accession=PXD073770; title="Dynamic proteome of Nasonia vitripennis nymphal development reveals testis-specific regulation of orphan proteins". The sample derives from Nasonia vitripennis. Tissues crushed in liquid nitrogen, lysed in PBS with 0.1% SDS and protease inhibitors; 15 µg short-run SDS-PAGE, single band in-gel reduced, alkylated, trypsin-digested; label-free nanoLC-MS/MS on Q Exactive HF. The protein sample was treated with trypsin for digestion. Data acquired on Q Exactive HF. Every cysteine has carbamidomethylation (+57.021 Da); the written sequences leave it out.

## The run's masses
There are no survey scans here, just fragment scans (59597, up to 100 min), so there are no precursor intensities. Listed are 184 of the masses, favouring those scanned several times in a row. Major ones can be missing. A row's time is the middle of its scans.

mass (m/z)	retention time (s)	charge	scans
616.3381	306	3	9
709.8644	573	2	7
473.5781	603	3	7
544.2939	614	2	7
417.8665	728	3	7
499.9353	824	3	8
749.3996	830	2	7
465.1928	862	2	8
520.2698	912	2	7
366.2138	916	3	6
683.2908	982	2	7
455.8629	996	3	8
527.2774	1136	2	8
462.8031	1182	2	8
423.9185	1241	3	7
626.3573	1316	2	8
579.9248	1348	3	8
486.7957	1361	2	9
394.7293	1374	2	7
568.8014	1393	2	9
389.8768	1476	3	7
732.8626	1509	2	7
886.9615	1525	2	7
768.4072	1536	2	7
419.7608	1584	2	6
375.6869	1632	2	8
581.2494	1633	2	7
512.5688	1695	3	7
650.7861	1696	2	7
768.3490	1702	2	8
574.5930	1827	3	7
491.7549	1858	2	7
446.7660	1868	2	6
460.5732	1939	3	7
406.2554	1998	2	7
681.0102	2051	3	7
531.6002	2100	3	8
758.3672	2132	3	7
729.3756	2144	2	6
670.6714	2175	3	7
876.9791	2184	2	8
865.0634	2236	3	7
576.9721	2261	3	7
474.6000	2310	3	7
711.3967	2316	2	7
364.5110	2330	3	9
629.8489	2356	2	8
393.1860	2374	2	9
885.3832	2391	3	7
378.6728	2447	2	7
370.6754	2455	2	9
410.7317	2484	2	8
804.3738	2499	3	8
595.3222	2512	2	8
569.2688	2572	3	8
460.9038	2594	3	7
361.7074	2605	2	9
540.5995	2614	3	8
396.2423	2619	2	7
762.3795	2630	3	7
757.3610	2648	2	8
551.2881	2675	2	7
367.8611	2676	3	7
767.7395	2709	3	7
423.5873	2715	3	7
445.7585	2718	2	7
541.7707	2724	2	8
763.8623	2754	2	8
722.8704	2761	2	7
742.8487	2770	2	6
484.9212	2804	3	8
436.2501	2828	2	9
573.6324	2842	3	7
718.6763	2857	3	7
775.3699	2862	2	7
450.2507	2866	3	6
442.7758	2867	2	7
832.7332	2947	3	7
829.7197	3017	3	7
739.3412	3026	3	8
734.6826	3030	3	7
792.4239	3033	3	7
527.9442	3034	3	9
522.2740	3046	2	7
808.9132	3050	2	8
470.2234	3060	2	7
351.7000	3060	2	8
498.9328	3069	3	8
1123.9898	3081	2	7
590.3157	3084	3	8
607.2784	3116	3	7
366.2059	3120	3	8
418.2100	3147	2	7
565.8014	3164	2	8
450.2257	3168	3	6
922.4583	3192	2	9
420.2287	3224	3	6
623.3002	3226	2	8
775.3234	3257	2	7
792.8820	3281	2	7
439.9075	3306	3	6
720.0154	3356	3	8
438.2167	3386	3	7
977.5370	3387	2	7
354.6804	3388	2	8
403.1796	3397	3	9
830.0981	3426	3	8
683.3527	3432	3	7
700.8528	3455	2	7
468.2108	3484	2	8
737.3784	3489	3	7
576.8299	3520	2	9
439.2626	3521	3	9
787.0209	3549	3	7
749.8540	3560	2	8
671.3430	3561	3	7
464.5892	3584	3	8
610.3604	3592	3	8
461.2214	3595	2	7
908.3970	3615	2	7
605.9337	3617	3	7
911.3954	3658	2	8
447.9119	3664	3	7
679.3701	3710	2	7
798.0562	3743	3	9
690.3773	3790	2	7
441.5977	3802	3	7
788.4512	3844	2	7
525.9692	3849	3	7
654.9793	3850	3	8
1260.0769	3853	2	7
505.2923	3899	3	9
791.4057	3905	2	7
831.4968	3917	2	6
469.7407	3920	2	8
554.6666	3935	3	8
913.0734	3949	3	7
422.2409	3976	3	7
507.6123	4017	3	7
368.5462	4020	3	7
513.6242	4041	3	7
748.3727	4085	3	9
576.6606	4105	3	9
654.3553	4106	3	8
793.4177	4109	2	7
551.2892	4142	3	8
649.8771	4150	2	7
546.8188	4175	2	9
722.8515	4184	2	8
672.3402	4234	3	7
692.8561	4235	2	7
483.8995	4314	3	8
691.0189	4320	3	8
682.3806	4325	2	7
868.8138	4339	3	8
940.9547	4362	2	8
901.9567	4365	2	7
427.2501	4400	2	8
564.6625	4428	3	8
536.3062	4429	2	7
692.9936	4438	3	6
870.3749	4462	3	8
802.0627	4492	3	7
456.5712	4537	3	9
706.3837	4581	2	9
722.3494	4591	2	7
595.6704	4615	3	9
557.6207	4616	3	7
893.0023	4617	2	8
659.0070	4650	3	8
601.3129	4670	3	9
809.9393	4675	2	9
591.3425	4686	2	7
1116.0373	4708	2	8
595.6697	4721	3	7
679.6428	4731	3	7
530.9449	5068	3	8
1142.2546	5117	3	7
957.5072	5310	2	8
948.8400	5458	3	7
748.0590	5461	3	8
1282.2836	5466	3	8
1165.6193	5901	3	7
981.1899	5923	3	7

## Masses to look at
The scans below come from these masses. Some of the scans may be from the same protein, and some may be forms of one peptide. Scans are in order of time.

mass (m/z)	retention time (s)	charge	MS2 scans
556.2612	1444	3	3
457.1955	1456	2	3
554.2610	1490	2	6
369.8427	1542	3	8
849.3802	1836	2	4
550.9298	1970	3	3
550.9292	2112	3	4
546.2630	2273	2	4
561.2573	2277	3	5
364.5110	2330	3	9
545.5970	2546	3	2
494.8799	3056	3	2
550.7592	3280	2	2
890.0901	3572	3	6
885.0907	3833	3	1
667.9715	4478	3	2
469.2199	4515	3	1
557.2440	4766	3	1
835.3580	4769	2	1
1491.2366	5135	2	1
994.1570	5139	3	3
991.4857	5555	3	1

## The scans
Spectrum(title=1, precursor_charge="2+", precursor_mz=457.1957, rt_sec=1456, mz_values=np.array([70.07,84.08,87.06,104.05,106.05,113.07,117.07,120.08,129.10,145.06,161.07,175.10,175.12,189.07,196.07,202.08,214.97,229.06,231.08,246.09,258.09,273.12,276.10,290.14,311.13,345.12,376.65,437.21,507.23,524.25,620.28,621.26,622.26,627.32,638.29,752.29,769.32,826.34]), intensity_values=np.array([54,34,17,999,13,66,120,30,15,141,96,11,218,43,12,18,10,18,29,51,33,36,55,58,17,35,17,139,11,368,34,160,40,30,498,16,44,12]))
Proposed sequence: SGMNSFDR - firm
Peak annotations: 104.05 (imm(M)), 638.29 (y5), 524.25 (y4), 175.12 (y1), 621.26 (y5-NH3), 145.06 (b2), 437.21 (y3), 117.07 (a2), 161.07 (GM-CO internal), 290.14 (y2), 276.10 (b3), 246.09 (MN internal), 769.32 (y6), 189.07 (GM internal), 273.12 (y2-NH3), 620.28 (y5-H2O), 258.09 (b3-H2O), 120.08 (imm(F)), 202.08 (NS internal), 87.06 (imm(N)), 376.65 (y6-NH3++), 311.13 (y5-NH3++), 826.34 (y7)

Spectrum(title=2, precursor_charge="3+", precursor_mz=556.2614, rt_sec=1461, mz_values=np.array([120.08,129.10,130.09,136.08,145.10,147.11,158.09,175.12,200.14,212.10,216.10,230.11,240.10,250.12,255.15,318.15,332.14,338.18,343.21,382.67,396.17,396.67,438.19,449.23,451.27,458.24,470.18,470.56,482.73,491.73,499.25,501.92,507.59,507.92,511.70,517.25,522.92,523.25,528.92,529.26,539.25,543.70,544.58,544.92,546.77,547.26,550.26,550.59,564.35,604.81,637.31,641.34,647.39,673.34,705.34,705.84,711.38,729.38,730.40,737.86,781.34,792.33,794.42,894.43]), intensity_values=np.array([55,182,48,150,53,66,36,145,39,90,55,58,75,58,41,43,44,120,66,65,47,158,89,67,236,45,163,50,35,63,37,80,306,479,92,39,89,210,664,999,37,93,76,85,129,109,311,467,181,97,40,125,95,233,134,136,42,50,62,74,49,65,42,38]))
Proposed sequence: QEHREEM(ox)M(ox)LLYR - firm
Peak annotations: 550.59 (precursor-NH3+++), 550.26 (precursor-H2O+++), 451.27 (y3), 673.34 (y10-CH4SO++), 564.35 (y4), 470.18 (b7-NH3++), 396.67 (b6-NH3++), 136.08 (imm(Y)), 175.12 (y1), 705.84 (y10++ M+1), 705.34 (y10++), 338.18 (y2), 543.70 (b8-NH3++), 240.10 (b2-H2O), 792.33 (b6-NH3), 230.11 (a2), 470.56 (y10+++), 396.17 (b6-H2O++), 332.14 (b5-NH3++), 158.09 (y1-NH3)

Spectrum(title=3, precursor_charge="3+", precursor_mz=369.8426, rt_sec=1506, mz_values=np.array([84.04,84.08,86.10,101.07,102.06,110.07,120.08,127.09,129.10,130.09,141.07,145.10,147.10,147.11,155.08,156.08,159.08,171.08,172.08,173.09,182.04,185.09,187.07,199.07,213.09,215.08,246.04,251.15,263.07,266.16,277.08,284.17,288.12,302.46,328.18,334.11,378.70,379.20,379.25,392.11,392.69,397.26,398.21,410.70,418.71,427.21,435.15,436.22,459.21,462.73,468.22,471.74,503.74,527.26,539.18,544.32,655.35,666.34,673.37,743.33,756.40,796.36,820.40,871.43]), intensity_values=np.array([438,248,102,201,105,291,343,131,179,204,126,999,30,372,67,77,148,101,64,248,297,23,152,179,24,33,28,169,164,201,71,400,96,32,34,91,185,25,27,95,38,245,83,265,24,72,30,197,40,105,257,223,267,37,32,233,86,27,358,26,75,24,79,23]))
Proposed sequence: TADM(ox)EFLHK - firm
Peak annotations: 145.10 (a2), 84.04 (imm(E-H2O)), 284.17 (y2), 147.11 (y1), 673.37 (y5), 120.08 (imm(F)), 110.07 (imm(H)), 503.74 (y8++), 410.70 (y6++), 468.22 (y7++), 173.09 (b2), 84.08 (imm(K-NH3)), 397.26 (y3), 544.32 (y4), 471.74 (y8-CH4SO++), 130.09 (y1-NH3), 266.16 (y2-H2O), 436.22 (y7-CH4SO++), 378.70 (y6-CH4SO++), 129.10 (y1-H2O), 251.15 (LH internal), 263.07 (DM(ox) internal), 187.07 (AD internal), 159.08 (AD-CO internal), 102.06 (imm(E)), 86.10 (imm(L/I)), 288.12 (b3), 392.11 (DM(ox)E internal), 334.11 (ADM(ox) internal), 655.35 (y5-H2O), 820.40 (y6), 756.40 (y6-CH4SO), 277.08 (M(ox)E internal), 155.08 (b2-H2O), 459.21 (y7-H2O++), 527.26 (EFLH internal), 328.18 (y5-H2O++), 539.18 (DM(ox)EF internal), 435.15 (b4), 871.43 (y7-CH4SO)

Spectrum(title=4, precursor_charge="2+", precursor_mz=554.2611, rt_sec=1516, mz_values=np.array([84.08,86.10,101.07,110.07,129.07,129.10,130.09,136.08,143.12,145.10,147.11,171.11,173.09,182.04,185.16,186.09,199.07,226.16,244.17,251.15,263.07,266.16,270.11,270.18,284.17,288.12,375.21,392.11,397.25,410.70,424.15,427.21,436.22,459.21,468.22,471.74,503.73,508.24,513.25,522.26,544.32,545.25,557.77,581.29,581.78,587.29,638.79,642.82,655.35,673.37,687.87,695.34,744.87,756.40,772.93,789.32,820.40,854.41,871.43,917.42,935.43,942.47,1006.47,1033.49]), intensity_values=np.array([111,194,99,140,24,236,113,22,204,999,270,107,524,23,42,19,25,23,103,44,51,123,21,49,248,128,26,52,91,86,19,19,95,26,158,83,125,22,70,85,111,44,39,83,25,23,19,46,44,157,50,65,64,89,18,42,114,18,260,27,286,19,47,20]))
The same neutral mass as scan 3, at another charge and at about the same time. Recurring here: that scan's y2, y3, y4, y5, y6, y6++, y7++ and y8++.
Proposed sequence: TADM(ox)EFLHK - firm
Peak annotations: 145.10 (a2), 173.09 (b2), 935.43 (y7), 147.11 (y1), 871.43 (y7-CH4SO), 284.17 (y2), 129.10 (y1-H2O), 86.10 (imm(L/I)), 468.22 (y7++), 673.37 (y5), 110.07 (imm(H)), 288.12 (b3), 503.73 (y8++), 266.16 (y2-H2O), 820.40 (y6), 130.09 (y1-NH3), 544.32 (y4), 84.08 (imm(K-NH3)), 436.22 (y7-CH4SO++), 397.25 (y3), 756.40 (y6-CH4SO), 410.70 (y6++), 522.26 (precursor-CH4SO++), 471.74 (y8-CH4SO++), 392.11 (DM(ox)E internal), 263.07 (DM(ox) internal), 1006.47 (y8), 251.15 (LH internal), 655.35 (y5-H2O), 545.25 (precursor-H2O++), 917.42 (y7-H2O), 270.11 (b3-H2O), 942.47 (y8-CH4SO)

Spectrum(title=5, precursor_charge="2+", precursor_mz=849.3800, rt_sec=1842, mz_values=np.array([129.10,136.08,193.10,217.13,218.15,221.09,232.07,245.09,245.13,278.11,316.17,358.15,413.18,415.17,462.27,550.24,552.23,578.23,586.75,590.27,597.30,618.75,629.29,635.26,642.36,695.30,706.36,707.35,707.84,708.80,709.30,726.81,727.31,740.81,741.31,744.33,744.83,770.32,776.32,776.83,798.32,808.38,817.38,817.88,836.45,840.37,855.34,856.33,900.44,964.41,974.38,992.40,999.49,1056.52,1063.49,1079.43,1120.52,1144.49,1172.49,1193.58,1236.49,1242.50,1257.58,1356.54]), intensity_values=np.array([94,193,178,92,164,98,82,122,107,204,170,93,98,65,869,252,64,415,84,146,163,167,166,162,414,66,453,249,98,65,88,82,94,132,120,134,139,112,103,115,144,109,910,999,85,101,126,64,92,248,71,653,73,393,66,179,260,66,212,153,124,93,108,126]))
Proposed sequence: GYGYHGYGHPM(ox)PFAK - firm
Peak annotations: 817.88 (precursor-CH4SO++ M+1), 817.38 (precursor-CH4SO++), 462.27 (y4), 992.40 (b9), 706.36 (y6), 578.23 (b5), 642.36 (y6-CH4SO), 1056.52 (y10-CH4SO), 1120.52 (y10), 550.24 (a5), 964.41 (a9), 1172.49 (b11-CH4SO), 278.11 (b3), 136.08 (imm(Y)), 193.10 (a2), 316.17 (PFA internal), 618.75 (b11++), 629.29 (y11++), 218.15 (y2), 597.30 (y11-CH4SO++), 635.26 (b6), 1193.58 (y11-CH4SO), 798.32 (b7), 740.81 (b13++), 855.34 (b8), 1236.49 (b11), 245.09 (PM(ox) internal), 776.83 (b14++ M+1), 770.32 (a7), 1257.58 (y11), 245.13 (PF internal), 776.32 (b14++), 840.37 (precursor-H2O++), 221.09 (b2), 129.10 (y1-H2O), 358.15 (GYH internal), 900.44 (y8), 217.13 (PF-CO internal), 974.38 (b9-H2O), 415.17 (GYHG internal)

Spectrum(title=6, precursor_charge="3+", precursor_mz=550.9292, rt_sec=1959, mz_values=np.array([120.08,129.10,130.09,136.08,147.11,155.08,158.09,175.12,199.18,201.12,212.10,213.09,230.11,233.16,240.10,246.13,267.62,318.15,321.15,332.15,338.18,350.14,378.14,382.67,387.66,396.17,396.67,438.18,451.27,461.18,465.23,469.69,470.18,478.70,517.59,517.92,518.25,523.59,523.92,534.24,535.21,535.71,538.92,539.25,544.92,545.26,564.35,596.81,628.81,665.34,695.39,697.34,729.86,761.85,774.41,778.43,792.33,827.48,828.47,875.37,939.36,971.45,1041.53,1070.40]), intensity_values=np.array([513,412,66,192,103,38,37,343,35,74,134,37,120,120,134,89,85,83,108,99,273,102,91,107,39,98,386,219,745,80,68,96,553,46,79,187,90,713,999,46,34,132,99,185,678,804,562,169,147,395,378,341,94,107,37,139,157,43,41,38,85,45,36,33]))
Compared with scan 2, the neutral mass is about 16.00 Da lighter. Recurring here: scan 2's y1, y2, y3 and y4. Moved by the same mass, divided by the ion's charge: that scan's y10++ to 697.34, y10+++ to 465.23.
Proposed sequence: QEHREEM(ox)MLLYR - firm
Peak annotations: 545.26 (precursor-NH3+++), 451.27 (y3), 544.92 (precursor-H2O+++), 564.35 (y4), 470.18 (b7-NH3++), 665.34 (y10-CH4SO++), 396.67 (b6-NH3++), 695.39 (y5), 175.12 (y1), 697.34 (y10++), 338.18 (y2), 136.08 (imm(Y)), 596.81 (y9-CH4SO++), 792.33 (b6-NH3), 628.81 (y9++), 778.43 (y6-CH4SO), 240.10 (b2-H2O), 535.71 (b8-NH3++), 230.11 (a2), 321.15 (y2-NH3), 761.85 (y11++), 332.15 (b5-NH3++), 396.17 (b6-H2O++), 469.69 (b7-H2O++), 729.86 (y11-CH4SO++), 378.14 (b3-NH3), 939.36 (b7-NH3), 267.62 (b4-NH3++), 465.23 (y10+++), 534.24 (b4-NH3), 478.70 (b7++), 158.09 (y1-NH3), 535.21 (b8-H2O++), 1070.40 (b8-NH3)

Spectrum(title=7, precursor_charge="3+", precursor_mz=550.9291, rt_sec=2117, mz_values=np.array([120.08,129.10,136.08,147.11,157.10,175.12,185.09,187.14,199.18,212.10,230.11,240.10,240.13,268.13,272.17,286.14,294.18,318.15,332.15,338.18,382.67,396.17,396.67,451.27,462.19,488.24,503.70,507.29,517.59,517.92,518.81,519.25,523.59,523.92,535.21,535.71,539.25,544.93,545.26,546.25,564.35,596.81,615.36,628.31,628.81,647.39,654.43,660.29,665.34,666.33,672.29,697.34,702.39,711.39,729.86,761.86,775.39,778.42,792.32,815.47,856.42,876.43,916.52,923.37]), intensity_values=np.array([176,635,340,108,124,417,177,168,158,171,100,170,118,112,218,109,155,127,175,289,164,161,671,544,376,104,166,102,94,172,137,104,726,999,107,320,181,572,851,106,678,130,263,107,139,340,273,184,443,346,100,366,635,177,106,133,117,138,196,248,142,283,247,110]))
The same precursor as scan 6, but 3 min later. A modification may sit on another residue here, which would move the fragments between the two sites. The peaks in common include scan 6's y1, y2, y3, y4, y9++, y10++ and y11++.
Proposed sequence: QEHREEMM(ox)LLYR - firm
Peak annotations: 545.26 (precursor-NH3+++), 564.35 (y4), 396.67 (b6-NH3++), 544.93 (precursor-H2O+++), 451.27 (y3), 665.34 (y10-CH4SO++), 175.12 (y1), 462.19 (b7-NH3++), 697.34 (y10++), 136.08 (imm(Y)), 647.39 (y5-CH4SO), 535.71 (b8-NH3++), 338.18 (y2), 792.32 (b6-NH3), 332.15 (b5-NH3++), 240.10 (b2-H2O), 396.17 (b6-H2O++), 628.81 (y9++), 778.42 (y6-CH4SO), 761.86 (y11++), 596.81 (y9-CH4SO++), 923.37 (b7-NH3), 535.21 (b8-H2O++), 729.86 (y11-CH4SO++), 230.11 (a2)

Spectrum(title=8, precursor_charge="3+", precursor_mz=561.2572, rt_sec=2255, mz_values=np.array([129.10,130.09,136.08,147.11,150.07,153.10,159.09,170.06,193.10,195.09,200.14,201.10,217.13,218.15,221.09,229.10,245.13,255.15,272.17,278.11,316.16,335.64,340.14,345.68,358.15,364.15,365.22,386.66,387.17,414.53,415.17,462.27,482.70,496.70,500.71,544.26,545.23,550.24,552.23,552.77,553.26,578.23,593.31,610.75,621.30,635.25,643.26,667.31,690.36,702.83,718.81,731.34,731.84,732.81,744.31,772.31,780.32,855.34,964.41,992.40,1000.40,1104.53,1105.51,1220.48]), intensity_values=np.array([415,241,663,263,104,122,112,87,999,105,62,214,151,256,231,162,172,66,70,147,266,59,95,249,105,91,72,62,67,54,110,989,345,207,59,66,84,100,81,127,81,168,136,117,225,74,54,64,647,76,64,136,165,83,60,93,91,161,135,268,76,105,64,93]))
Against scan 5, the neutral mass is about 16.00 Da lighter. Shared peaks include scan 5's b2, b3, b5, b6, b8, b9, y2 and y4. Moved by the same mass, divided by the ion's charge: that scan's b11 to 1220.48, b11++ to 610.75, b13++ to 732.81, y6 to 690.36, y10 to 1104.53.
Proposed sequence: GYGYHGYGHPMPFAK - firm
Peak annotations: 193.10 (a2), 462.27 (y4), 136.08 (imm(Y)), 690.36 (y6), 129.10 (y1-H2O), 992.40 (b9), 316.16 (PFA internal), 147.11 (y1), 218.15 (y2), 345.68 (y6++), 130.09 (y1-NH3), 221.09 (b2), 621.30 (y11++), 201.10 (PM-CO internal), 496.70 (b9++), 245.13 (PF internal), 578.23 (b5), 731.84 (y13++ M+1), 229.10 (PM internal), 855.34 (b8), 217.13 (PF-CO internal), 278.11 (b3), 593.31 (y5), 731.34 (y13++), 964.41 (a9), 552.77 (y10++), 610.75 (b11++), 195.09 (HG internal), 358.15 (GYH internal), 1104.53 (y10), 550.24 (a5), 1220.48 (b11), 545.23 (b10++), 732.81 (b13++), 702.83 (y12++), 635.25 (b6), 365.22 (y3), 544.26 (y10-NH3++), 200.14 (y2-H2O)

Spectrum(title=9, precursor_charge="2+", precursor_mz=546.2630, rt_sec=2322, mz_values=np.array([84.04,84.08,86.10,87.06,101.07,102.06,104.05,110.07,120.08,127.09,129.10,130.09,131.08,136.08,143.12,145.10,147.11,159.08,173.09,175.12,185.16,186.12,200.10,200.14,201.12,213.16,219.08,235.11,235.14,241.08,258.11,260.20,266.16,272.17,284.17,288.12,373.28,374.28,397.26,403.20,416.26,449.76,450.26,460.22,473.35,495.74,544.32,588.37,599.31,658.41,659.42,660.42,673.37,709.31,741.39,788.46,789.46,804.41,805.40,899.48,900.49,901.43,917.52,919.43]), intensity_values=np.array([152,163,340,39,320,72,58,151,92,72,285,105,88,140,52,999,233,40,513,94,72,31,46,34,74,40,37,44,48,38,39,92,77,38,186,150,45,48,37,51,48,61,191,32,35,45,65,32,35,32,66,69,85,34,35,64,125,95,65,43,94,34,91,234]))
Relative to scan 3, this peptide measures about 15.99 Da lighter. Recurring here: scan 3's b2, b3, y1, y2, y3, y4 and y5. Shifted by that mass, divided by the ion's charge: scan 3's y6 to 804.41, y7++ to 460.22, y8++ to 495.74.
Proposed sequence: TADMEFLHK - firm
Peak annotations: 145.10 (a2), 173.09 (b2), 86.10 (imm(L/I)), 129.10 (y1-H2O), 919.43 (y7), 147.11 (y1), 284.17 (y2), 84.08 (imm(K-NH3)), 84.04 (imm(E-H2O)), 110.07 (imm(H)), 288.12 (b3), 130.09 (y1-NH3), 804.41 (y6), 120.08 (imm(F)), 673.37 (y5), 266.16 (y2-H2O), 102.06 (imm(E)), 544.32 (y4), 104.05 (imm(M)), 495.74 (y8++), 397.26 (y3), 901.43 (y7-H2O), 460.22 (y7++)

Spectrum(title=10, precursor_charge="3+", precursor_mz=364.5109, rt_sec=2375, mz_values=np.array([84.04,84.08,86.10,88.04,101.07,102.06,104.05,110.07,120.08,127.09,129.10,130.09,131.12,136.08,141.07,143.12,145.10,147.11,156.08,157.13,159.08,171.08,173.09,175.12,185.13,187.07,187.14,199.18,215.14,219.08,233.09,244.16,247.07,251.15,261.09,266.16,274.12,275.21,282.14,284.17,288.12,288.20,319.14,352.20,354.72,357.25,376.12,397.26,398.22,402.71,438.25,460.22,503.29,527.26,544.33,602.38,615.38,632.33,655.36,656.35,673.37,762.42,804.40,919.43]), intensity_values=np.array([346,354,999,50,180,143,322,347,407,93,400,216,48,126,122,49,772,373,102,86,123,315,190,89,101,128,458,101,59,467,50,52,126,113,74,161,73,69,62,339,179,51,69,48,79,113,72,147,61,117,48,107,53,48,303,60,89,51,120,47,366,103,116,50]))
The same neutral mass as scan 9, in a different charge state. Recurring here: that scan's y1, y2, y3, y4, y5, y6, y7 and y7++.
Proposed sequence: TADMEFLHK - firm
Peak annotations: 86.10 (imm(L/I)), 145.10 (a2), 219.08 (DM-CO internal), 120.08 (imm(F)), 129.10 (y1-H2O), 147.11 (y1), 673.37 (y5), 84.08 (imm(K-NH3)), 110.07 (imm(H)), 84.04 (imm(E-H2O)), 284.17 (y2), 104.05 (imm(M)), 544.33 (y4), 130.09 (y1-NH3), 173.09 (b2), 288.12 (b3), 266.16 (y2-H2O), 397.26 (y3), 102.06 (imm(E)), 187.07 (AD internal), 247.07 (DM internal), 159.08 (AD-CO internal), 655.36 (y5-H2O), 402.71 (y6++), 804.40 (y6), 251.15 (LH internal), 460.22 (y7++), 261.09 (ME internal), 376.12 (DME internal), 398.22 (FLH internal), 233.09 (ME-CO internal), 88.04 (imm(D)), 919.43 (y7), 527.26 (EFLH internal)

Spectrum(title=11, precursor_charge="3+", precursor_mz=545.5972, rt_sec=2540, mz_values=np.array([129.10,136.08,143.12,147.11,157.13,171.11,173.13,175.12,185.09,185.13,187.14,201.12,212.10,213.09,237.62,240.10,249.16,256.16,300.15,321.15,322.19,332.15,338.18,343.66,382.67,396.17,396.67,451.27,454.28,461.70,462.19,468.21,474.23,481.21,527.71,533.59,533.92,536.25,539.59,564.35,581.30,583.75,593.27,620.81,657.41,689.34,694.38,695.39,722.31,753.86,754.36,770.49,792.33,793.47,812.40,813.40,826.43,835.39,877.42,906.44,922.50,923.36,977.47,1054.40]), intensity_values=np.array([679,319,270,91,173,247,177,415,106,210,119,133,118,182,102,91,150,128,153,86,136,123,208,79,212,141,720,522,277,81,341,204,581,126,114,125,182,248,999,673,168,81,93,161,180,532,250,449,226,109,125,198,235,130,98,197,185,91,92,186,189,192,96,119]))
Against scan 7, the neutral mass is about 16.00 Da lighter. The peaks in common include that scan's y1, y2, y3 and y4. Moved by the same mass, divided by the ion's charge: that scan's y9++ to 620.81, y10++ to 689.34, y11++ to 753.86.
Proposed sequence: QEHREEMMLLYR - firm
Peak annotations: 539.59 (precursor-H2O+++), 396.67 (b6-NH3++), 564.35 (y4), 689.34 (y10++), 451.27 (y3), 695.39 (y5), 175.12 (y1), 462.19 (b7-NH3++), 136.08 (imm(Y)), 792.33 (b6-NH3), 338.18 (y2), 923.36 (b7-NH3), 826.43 (y6), 620.81 (y9++), 396.17 (b6-H2O++), 754.36 (y11++ M+1), 332.15 (b5-NH3++), 1054.40 (b8-NH3), 527.71 (b8-NH3++), 753.86 (y11++), 240.10 (b2-H2O), 321.15 (y2-NH3), 461.70 (b7-H2O++), 583.75 (b9-H2O++)

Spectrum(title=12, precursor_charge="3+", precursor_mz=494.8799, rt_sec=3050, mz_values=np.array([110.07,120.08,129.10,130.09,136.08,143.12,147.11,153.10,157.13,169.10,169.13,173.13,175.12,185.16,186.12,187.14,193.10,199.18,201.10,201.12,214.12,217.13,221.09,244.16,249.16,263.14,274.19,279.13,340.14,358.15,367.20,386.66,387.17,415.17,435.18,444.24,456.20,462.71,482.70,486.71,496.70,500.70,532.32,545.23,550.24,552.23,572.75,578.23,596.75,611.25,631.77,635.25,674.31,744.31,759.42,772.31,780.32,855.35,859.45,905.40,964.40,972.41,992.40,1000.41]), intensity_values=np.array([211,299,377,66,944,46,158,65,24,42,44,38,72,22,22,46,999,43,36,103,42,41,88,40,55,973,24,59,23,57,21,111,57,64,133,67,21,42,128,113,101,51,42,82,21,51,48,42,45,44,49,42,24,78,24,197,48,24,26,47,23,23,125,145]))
Compared with scan 8, the neutral mass is about 199.13 Da lighter. The peaks in common include scan 8's b2, b5, b6, b8, b9, b9++ and b10++. Moved by the same mass, divided by the ion's charge: scan 8's y4 to 263.14 (y2 here), y10 to 905.40 (y8 here), y13++ to 631.77 (y11++ here).
Proposed sequence: GYGYHGYGHPMPF - firm
Peak annotations: 193.10 (a2), 263.14 (y2), 136.08 (imm(Y)), 120.08 (imm(F)), 110.07 (imm(H)), 992.40 (b9), 496.70 (b9++), 221.09 (b2), 545.23 (b10++), 415.17 (GYHG internal), 358.15 (GYH internal), 631.77 (y11++), 905.40 (y8), 578.23 (b5), 635.25 (b6), 855.35 (b8), 964.40 (a9), 550.24 (a5)

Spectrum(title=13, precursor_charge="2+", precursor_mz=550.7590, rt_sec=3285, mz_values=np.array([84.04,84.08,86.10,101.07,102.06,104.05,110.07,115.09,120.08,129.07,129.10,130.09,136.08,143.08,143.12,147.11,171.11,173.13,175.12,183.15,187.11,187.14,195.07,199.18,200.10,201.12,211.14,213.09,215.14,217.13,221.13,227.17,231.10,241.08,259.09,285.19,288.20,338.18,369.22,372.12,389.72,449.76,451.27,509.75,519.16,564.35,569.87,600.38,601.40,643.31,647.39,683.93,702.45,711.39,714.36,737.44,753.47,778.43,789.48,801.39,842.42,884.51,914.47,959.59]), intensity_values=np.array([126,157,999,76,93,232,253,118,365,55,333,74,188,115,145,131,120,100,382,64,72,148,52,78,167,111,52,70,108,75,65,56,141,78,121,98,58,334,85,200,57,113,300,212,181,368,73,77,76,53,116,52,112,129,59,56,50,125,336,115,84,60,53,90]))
Compared with scan 7, this peptide measures about 550.26 Da lighter. Shared peaks include scan 7's y1, y2, y3 and y4.
Proposed sequence: EEMM(ox)LLYR - firm
Peak annotations: 86.10 (imm(L/I)), 175.12 (y1), 564.35 (y4), 338.18 (y2), 451.27 (y3), 104.05 (imm(M)), 372.12 (b3-H2O), 136.08 (imm(Y)), 519.16 (b4-H2O), 231.10 (a2), 711.39 (y5), 84.04 (imm(E-H2O)), 778.43 (y6-CH4SO), 259.09 (b2), 647.39 (y5-CH4SO), 102.06 (a1), 842.42 (y6), 199.18 (LL-CO internal), 241.08 (b2-H2O), 227.17 (LL internal)
Likely also present: AAGLSTTIVIR, 2+, precursor 551.34. Ions: 143.08 (b2), 200.10 (b3), 288.20 (y2), 601.40 (y5), 702.45 (y6), 789.48 (y7), 959.59 (y9)

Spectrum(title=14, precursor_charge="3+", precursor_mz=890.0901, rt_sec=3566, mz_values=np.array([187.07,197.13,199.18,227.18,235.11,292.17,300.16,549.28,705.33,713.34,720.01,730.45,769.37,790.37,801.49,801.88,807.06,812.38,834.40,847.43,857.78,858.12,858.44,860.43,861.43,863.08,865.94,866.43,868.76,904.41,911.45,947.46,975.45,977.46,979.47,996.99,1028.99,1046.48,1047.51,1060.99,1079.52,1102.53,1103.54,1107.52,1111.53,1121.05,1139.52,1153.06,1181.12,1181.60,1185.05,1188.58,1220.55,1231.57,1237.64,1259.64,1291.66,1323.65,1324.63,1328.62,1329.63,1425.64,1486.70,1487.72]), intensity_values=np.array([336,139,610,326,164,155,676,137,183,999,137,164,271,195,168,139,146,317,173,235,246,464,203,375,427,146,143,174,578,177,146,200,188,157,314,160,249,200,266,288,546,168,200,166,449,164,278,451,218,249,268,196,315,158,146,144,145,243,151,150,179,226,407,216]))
Proposed sequence: DALFTYYKQEHREEM(ox)M(ox)LLYR - good
Peak annotations: 300.16 (b3), 868.76 (precursor-CH4SO+++), 1079.52 (y16-CH4SO++), 1111.53 (y16++), 187.07 (b2), 979.47 (y14++), 1060.99 (y15++), 1185.05 (y17++), 947.46 (y14-CH4SO++), 790.37 (y17+++), 705.33 (y10++), 1102.53 (y16-H2O++)

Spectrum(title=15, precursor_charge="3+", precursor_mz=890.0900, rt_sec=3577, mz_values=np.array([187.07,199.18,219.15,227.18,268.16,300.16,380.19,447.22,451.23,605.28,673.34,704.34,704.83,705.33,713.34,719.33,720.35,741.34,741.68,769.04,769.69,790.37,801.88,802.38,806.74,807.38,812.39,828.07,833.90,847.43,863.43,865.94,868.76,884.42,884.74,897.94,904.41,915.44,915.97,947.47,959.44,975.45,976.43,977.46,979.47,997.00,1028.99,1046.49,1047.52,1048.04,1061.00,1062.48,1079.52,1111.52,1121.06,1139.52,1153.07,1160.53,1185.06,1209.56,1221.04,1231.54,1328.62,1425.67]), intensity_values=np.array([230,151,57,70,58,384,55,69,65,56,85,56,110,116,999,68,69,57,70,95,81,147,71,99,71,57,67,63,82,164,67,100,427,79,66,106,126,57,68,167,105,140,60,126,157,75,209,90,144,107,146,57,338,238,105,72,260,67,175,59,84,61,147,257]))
The same precursor as scan 14 and at about the same time. The peaks in common include scan 14's b2, b3, y10++, y14++, y15++, y16++, y17++ and y17+++.
Proposed sequence: DALFTYYKQEHREEM(ox)M(ox)LLYR - good
Peak annotations: 868.76 (precursor-CH4SO+++), 300.16 (b3), 1079.52 (y16-CH4SO++), 1111.52 (y16++), 187.07 (b2), 1185.06 (y17++), 947.47 (y14-CH4SO++), 979.47 (y14++), 790.37 (y17+++), 1061.00 (y15++), 705.33 (y10++), 897.94 (y13++), 865.94 (y13-CH4SO++), 673.34 (y10-CH4SO++), 884.42 (precursor-NH3+++), 828.07 (y18+++)

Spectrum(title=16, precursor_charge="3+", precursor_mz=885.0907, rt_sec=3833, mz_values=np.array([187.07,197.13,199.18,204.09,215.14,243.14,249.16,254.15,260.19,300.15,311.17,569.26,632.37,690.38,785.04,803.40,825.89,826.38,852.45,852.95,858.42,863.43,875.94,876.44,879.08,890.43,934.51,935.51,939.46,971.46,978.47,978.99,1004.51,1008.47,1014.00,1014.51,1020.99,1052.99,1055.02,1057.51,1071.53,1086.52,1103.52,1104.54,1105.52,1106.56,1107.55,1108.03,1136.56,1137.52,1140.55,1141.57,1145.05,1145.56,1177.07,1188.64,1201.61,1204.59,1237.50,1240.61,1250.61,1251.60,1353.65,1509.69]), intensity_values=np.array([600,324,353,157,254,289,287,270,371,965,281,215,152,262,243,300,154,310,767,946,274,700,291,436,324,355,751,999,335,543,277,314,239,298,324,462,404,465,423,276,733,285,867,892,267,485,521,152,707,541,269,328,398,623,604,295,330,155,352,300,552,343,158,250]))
Proposed sequence: DALFTYYKQEHREEMM(ox)LLYR with an M+1 precursor - tentative; DALFTYYKQEHREEM(ox)MLLYR with an M+1 precursor - speculative; DALFTYYKQEH(ox)REEMMLLYR with an M+1 precursor - speculative
The site of the modification is ambiguous.
Peak annotations for the first candidate: 300.15 (b3), 1103.52 (y16++), 1071.53 (y16-CH4SO++), 1145.56 (y17-CH4SO++ M+1), 1177.07 (y17++), 187.07 (b2), 971.46 (y7), 1052.99 (y15++), 1145.05 (y17-CH4SO++), 879.08 (precursor-NH3+++), 826.38 (y12++ M+1), 785.04 (y17+++), 825.89 (y12++)

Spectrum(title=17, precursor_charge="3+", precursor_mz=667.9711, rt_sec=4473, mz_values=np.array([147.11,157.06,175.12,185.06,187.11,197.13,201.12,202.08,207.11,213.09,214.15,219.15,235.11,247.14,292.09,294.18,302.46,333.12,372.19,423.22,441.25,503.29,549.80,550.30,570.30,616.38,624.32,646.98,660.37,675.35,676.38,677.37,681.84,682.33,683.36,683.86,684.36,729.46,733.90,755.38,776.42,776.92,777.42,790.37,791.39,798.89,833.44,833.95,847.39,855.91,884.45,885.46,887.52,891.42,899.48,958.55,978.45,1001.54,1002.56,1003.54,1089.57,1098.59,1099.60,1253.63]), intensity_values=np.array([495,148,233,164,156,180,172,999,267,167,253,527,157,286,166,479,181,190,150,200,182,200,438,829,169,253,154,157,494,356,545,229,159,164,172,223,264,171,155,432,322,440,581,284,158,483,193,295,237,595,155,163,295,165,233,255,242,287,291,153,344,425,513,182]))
Proposed sequence: SGM(ox)NSFDRLSTDSFFFK - firm
Peak annotations: 855.91 (y14++), 147.11 (y1), 798.89 (y13++), 294.18 (y2), 755.38 (y12++), 675.35 (y5), 790.37 (y6), 978.45 (y8), 847.39 (y14-NH3++), 441.25 (y3), 570.30 (y4-H2O), 292.09 (b3), 891.42 (y7), 682.33 (y11++ M+1), 681.84 (y11++), 624.32 (y10++)

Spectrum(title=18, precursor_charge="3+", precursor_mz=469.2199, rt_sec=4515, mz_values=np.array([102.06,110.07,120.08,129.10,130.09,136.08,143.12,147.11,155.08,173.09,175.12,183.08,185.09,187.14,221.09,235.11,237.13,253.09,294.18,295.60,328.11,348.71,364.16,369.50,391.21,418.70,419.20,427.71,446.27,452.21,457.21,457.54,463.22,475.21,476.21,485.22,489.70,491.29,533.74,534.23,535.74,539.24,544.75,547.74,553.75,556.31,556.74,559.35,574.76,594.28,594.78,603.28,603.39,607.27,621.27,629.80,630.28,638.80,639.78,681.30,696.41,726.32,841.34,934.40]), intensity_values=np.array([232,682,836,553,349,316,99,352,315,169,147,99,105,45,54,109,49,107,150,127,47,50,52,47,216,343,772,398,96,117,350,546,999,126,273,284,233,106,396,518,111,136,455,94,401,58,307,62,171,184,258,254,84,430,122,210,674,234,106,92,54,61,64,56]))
Proposed sequence: EAVHDFLVYFK and a calcium ion in place of two protons (+37.947 Da), position not fixed by the fragments - good
Peak annotations: 463.22 (precursor-H2O+++), 120.08 (imm(F)), 419.20 (b4-H2O), 110.07 (imm(H)), 630.28 (b10++), 129.10 (y1-H2O), 544.75 (y8-H2O++), 553.75 (y8++), 147.11 (y1), 130.09 (y1-NH3), 136.08 (imm(Y)), 556.74 (b9++), 485.22 (y7++), 476.21 (y7-H2O++), 594.78 (y9-NH3++), 603.28 (y9++), 638.80 (y10++), 102.06 (a1), 629.80 (y10-H2O++), 594.28 (y9-H2O++), 173.09 (a2), 294.18 (y2), 295.60 (b5++), 475.21 (b8++), 621.27 (b10-H2O++), 183.08 (b2-H2O), 547.74 (b9-H2O++), 556.31 (y4), 237.13 (VH internal), 369.50 (y8+++)

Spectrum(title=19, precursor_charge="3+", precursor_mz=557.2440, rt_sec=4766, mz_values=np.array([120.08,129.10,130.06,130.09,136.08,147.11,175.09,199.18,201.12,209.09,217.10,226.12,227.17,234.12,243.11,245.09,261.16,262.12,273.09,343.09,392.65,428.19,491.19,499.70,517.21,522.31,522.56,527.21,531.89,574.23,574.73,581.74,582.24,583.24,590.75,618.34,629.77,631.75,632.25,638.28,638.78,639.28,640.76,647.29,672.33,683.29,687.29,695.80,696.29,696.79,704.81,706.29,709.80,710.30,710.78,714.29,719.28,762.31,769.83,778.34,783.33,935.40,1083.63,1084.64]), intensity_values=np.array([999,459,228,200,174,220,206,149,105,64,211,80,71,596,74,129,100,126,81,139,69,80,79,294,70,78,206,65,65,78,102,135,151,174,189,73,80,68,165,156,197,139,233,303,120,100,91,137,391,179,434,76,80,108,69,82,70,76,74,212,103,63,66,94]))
Proposed sequence: NFDIAANVDYFTNK with a calcium ion in place of two protons (+37.947 Da); the site is not settled - good
Peak annotations: 120.08 (imm(F)), 234.12 (a2), 129.10 (y1-H2O), 704.81 (y12++), 696.29 (y12-NH3++), 647.29 (y11++), 147.11 (y1), 778.34 (y13++), 130.09 (y1-NH3), 638.78 (y11-NH3++), 590.75 (y10++), 136.08 (imm(Y)), 638.28 (y11-H2O++), 582.24 (y10-NH3++), 695.80 (y12-H2O++), 245.09 (b2-NH3), 262.12 (b2), 672.33 (y5), 261.16 (y2), 769.83 (y13-NH3++)

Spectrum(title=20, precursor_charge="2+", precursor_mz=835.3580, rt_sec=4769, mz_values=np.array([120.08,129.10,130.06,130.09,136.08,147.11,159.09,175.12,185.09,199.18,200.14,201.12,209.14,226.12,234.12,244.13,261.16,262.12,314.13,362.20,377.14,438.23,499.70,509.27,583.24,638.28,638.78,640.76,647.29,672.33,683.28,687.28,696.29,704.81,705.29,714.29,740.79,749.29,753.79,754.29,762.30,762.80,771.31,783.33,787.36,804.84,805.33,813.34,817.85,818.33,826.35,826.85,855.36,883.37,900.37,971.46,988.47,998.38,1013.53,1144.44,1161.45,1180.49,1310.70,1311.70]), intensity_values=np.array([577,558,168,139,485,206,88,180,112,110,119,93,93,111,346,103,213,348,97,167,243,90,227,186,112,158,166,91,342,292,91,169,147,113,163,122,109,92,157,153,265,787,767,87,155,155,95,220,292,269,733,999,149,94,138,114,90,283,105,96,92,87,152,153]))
Proposed sequence: no peptide assigned

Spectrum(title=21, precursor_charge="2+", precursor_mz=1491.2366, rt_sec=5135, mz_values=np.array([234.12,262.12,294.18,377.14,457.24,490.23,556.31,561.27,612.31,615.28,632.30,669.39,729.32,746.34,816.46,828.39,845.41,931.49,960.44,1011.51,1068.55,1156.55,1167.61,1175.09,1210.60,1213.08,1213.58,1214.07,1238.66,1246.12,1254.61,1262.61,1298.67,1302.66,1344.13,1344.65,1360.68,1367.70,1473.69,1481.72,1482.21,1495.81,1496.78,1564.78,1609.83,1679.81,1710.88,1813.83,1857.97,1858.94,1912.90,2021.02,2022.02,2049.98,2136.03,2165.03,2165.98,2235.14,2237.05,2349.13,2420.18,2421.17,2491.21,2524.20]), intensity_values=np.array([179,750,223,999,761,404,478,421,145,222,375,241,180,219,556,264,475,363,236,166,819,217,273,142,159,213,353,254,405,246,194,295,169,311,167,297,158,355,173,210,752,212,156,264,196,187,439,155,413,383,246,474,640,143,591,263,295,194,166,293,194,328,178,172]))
Proposed sequence: NFDIAANVDYFTNKEAVHDFLVYFK with an M+1 precursor - firm
Peak annotations: 377.14 (b3), 1068.55 (y8), 457.24 (y3), 1482.21 (precursor-NH3++), 262.12 (b2), 2022.02 (y16 M+1), 2136.03 (y17), 816.46 (y6), 556.31 (y4), 845.41 (b8), 2021.02 (y16), 1710.88 (y14), 561.27 (b5), 1857.97 (y15), 1238.66 (y10), 490.23 (b4), 632.30 (b6), 931.49 (y7), 1367.70 (y11), 1213.58 (b21++ M+1), 2421.17 (y20 M+1), 1302.66 (y22++), 1262.61 (b22++), 2349.13 (y19), 1167.61 (y9), 828.39 (b8-NH3), 1246.12 (y21++), 1912.90 (b17), 669.39 (y5), 960.44 (b9), 294.18 (y2), 615.28 (b6-NH3), 746.34 (b7), 1156.55 (b20++), 1213.08 (b21++), 1495.81 (y12), 1481.72 (precursor-H2O++), 1609.83 (y13), 2420.18 (y20), 2235.14 (y18), 729.32 (b7-NH3), 234.12 (a2), 2491.21 (y21), 2524.20 (b22), 1344.13 (b23++), 1210.60 (y20++), 1813.83 (b16), 2049.98 (b18), 1175.09 (y19++)

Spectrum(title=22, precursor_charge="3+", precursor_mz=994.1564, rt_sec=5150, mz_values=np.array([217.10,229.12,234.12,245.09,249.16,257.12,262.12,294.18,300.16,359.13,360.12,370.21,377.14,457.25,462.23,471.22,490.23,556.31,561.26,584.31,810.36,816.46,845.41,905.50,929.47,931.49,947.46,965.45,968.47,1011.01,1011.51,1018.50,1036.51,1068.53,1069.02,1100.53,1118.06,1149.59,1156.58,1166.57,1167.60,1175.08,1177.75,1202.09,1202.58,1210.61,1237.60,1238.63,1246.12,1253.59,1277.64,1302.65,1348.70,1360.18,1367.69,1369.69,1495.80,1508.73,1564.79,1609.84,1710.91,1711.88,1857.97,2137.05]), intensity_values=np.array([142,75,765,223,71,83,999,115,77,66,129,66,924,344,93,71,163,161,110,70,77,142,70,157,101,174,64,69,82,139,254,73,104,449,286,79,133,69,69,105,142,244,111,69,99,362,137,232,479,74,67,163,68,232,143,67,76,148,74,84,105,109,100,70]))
Against scan 19, the neutral mass is about 1310.74 Da heavier. Recurring here: that scan's b2. Moved by the same mass, divided by the ion's charge: that scan's y10++ to 1246.12 (y21++ here), y11++ to 1302.65 (y22++ here), y12++ to 1360.18 (y23++ here).
Proposed sequence: NFDIAANVDYFTNKEAVHDFLVYFK - firm
Peak annotations: 262.12 (b2), 377.14 (b3), 234.12 (a2), 1246.12 (y21++), 1068.53 (y8), 1210.61 (y20++), 457.25 (y3), 1011.51 (y16++ M+1), 1175.08 (y19++), 1360.18 (y23++), 245.09 (b2-NH3), 931.49 (y7), 490.23 (b4), 1302.65 (y22++), 556.31 (y4), 1367.69 (y11), 1167.60 (y9), 816.46 (y6), 1011.01 (y16++), 1237.60 (y21-NH3++), 1118.06 (y18++), 360.12 (b3-NH3), 294.18 (y2), 561.26 (b5), 1710.91 (y14), 1166.57 (y19-NH3++), 929.47 (y15++), 1857.97 (y15), 462.23 (a4), 1609.84 (y13), 257.12 (AAN internal), 300.16 (DIA internal), 1495.80 (y12), 229.12 (DI internal), 1253.59 (b22-H2O++), 584.31 (y9++), 845.41 (b8), 1202.09 (y20-NH3++), 1149.59 (y9-H2O), 370.21 (IAAN internal), 359.13 (b3-H2O)

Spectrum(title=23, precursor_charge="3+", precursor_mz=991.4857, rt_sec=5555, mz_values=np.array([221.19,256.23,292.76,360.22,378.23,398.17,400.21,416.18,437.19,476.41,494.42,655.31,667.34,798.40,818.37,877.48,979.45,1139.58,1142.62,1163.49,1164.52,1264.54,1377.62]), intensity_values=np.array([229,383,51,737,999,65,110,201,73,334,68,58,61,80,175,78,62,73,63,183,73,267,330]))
Proposed sequence: KIFDLLM(ox)YVDQNVLTDTEYFEFGR - good
Peak annotations: 1377.62 (y11), 1264.54 (y10), 1163.49 (y9), 818.37 (y6), 798.40 (b13++), 877.48 (b7), 655.31 (y5)

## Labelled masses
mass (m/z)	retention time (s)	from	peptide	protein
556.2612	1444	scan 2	QEHREEM(ox)M(ox)LLYR	Uncharacterized protein (A0A7M7IX93)
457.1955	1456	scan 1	SGMNSFDR	a variant or close relative of Uncharacterized protein (A0A7M7IX93)
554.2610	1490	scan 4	TADM(ox)EFLHK	Uncharacterized protein (A0A7M7IX93)
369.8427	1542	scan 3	TADM(ox)EFLHK	Uncharacterized protein (A0A7M7IX93)
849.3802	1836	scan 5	GYGYHGYGHPM(ox)PFAK	a variant or close relative of Uncharacterized protein (A0A7M7IX93)
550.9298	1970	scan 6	QEHREEM(ox)MLLYR	Uncharacterized protein (A0A7M7IX93)
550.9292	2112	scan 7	QEHREEMM(ox)LLYR	Uncharacterized protein (A0A7M7IX93)
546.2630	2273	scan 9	TADMEFLHK	Uncharacterized protein (A0A7M7IX93)
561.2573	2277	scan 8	GYGYHGYGHPMPFAK	a variant or close relative of Uncharacterized protein (A0A7M7IX93)
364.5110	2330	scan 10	TADMEFLHK	Uncharacterized protein (A0A7M7IX93)
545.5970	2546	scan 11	QEHREEMMLLYR	Uncharacterized protein (A0A7M7IX93)
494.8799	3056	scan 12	GYGYHGYGHPMPF	a variant or close relative of Uncharacterized protein (A0A7M7IX93)
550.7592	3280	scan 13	EEMM(ox)LLYR	Uncharacterized protein (A0A7M7IX93)
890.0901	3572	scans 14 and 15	DALFTYYKQEHREEM(ox)M(ox)LLYR	Uncharacterized protein (A0A7M7IX93)
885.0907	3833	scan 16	DALFTYYKQEHREEMM(ox)LLYR with an M+1 precursor (site uncertain)	Uncharacterized protein (A0A7M7IX93)
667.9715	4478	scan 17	SGM(ox)NSFDRLSTDSFFFK	a variant or close relative of Uncharacterized protein (A0A7M7IX93)
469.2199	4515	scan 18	EAVHDFLVYFK + a calcium ion in place of two protons (+37.947 Da) (site open)	Uncharacterized protein (A0A7M7IX93)
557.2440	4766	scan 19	NFDIAANVDYFTNK, carrying a calcium ion in place of two protons (+37.947 Da) at an undetermined site	Uncharacterized protein (A0A7M7IX93)
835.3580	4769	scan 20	unknown	-
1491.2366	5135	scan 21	NFDIAANVDYFTNKEAVHDFLVYFK with an M+1 precursor	Uncharacterized protein (A0A7M7IX93)
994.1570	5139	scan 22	NFDIAANVDYFTNKEAVHDFLVYFK	Uncharacterized protein (A0A7M7IX93)
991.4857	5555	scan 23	KIFDLLM(ox)YVDQNVLTDTEYFEFGR	Uncharacterized protein (A0A7M7IX93)

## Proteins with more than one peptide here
- Scans 1, 2, 3, 4, 5, 6, 7, 8, 9, 10, 11, 12, 13, 14, 15, 16, 17, 18, 19, 21, 22 and 23: 12 peptides of Uncharacterized protein (A0A7M7IX93) or of its close relatives.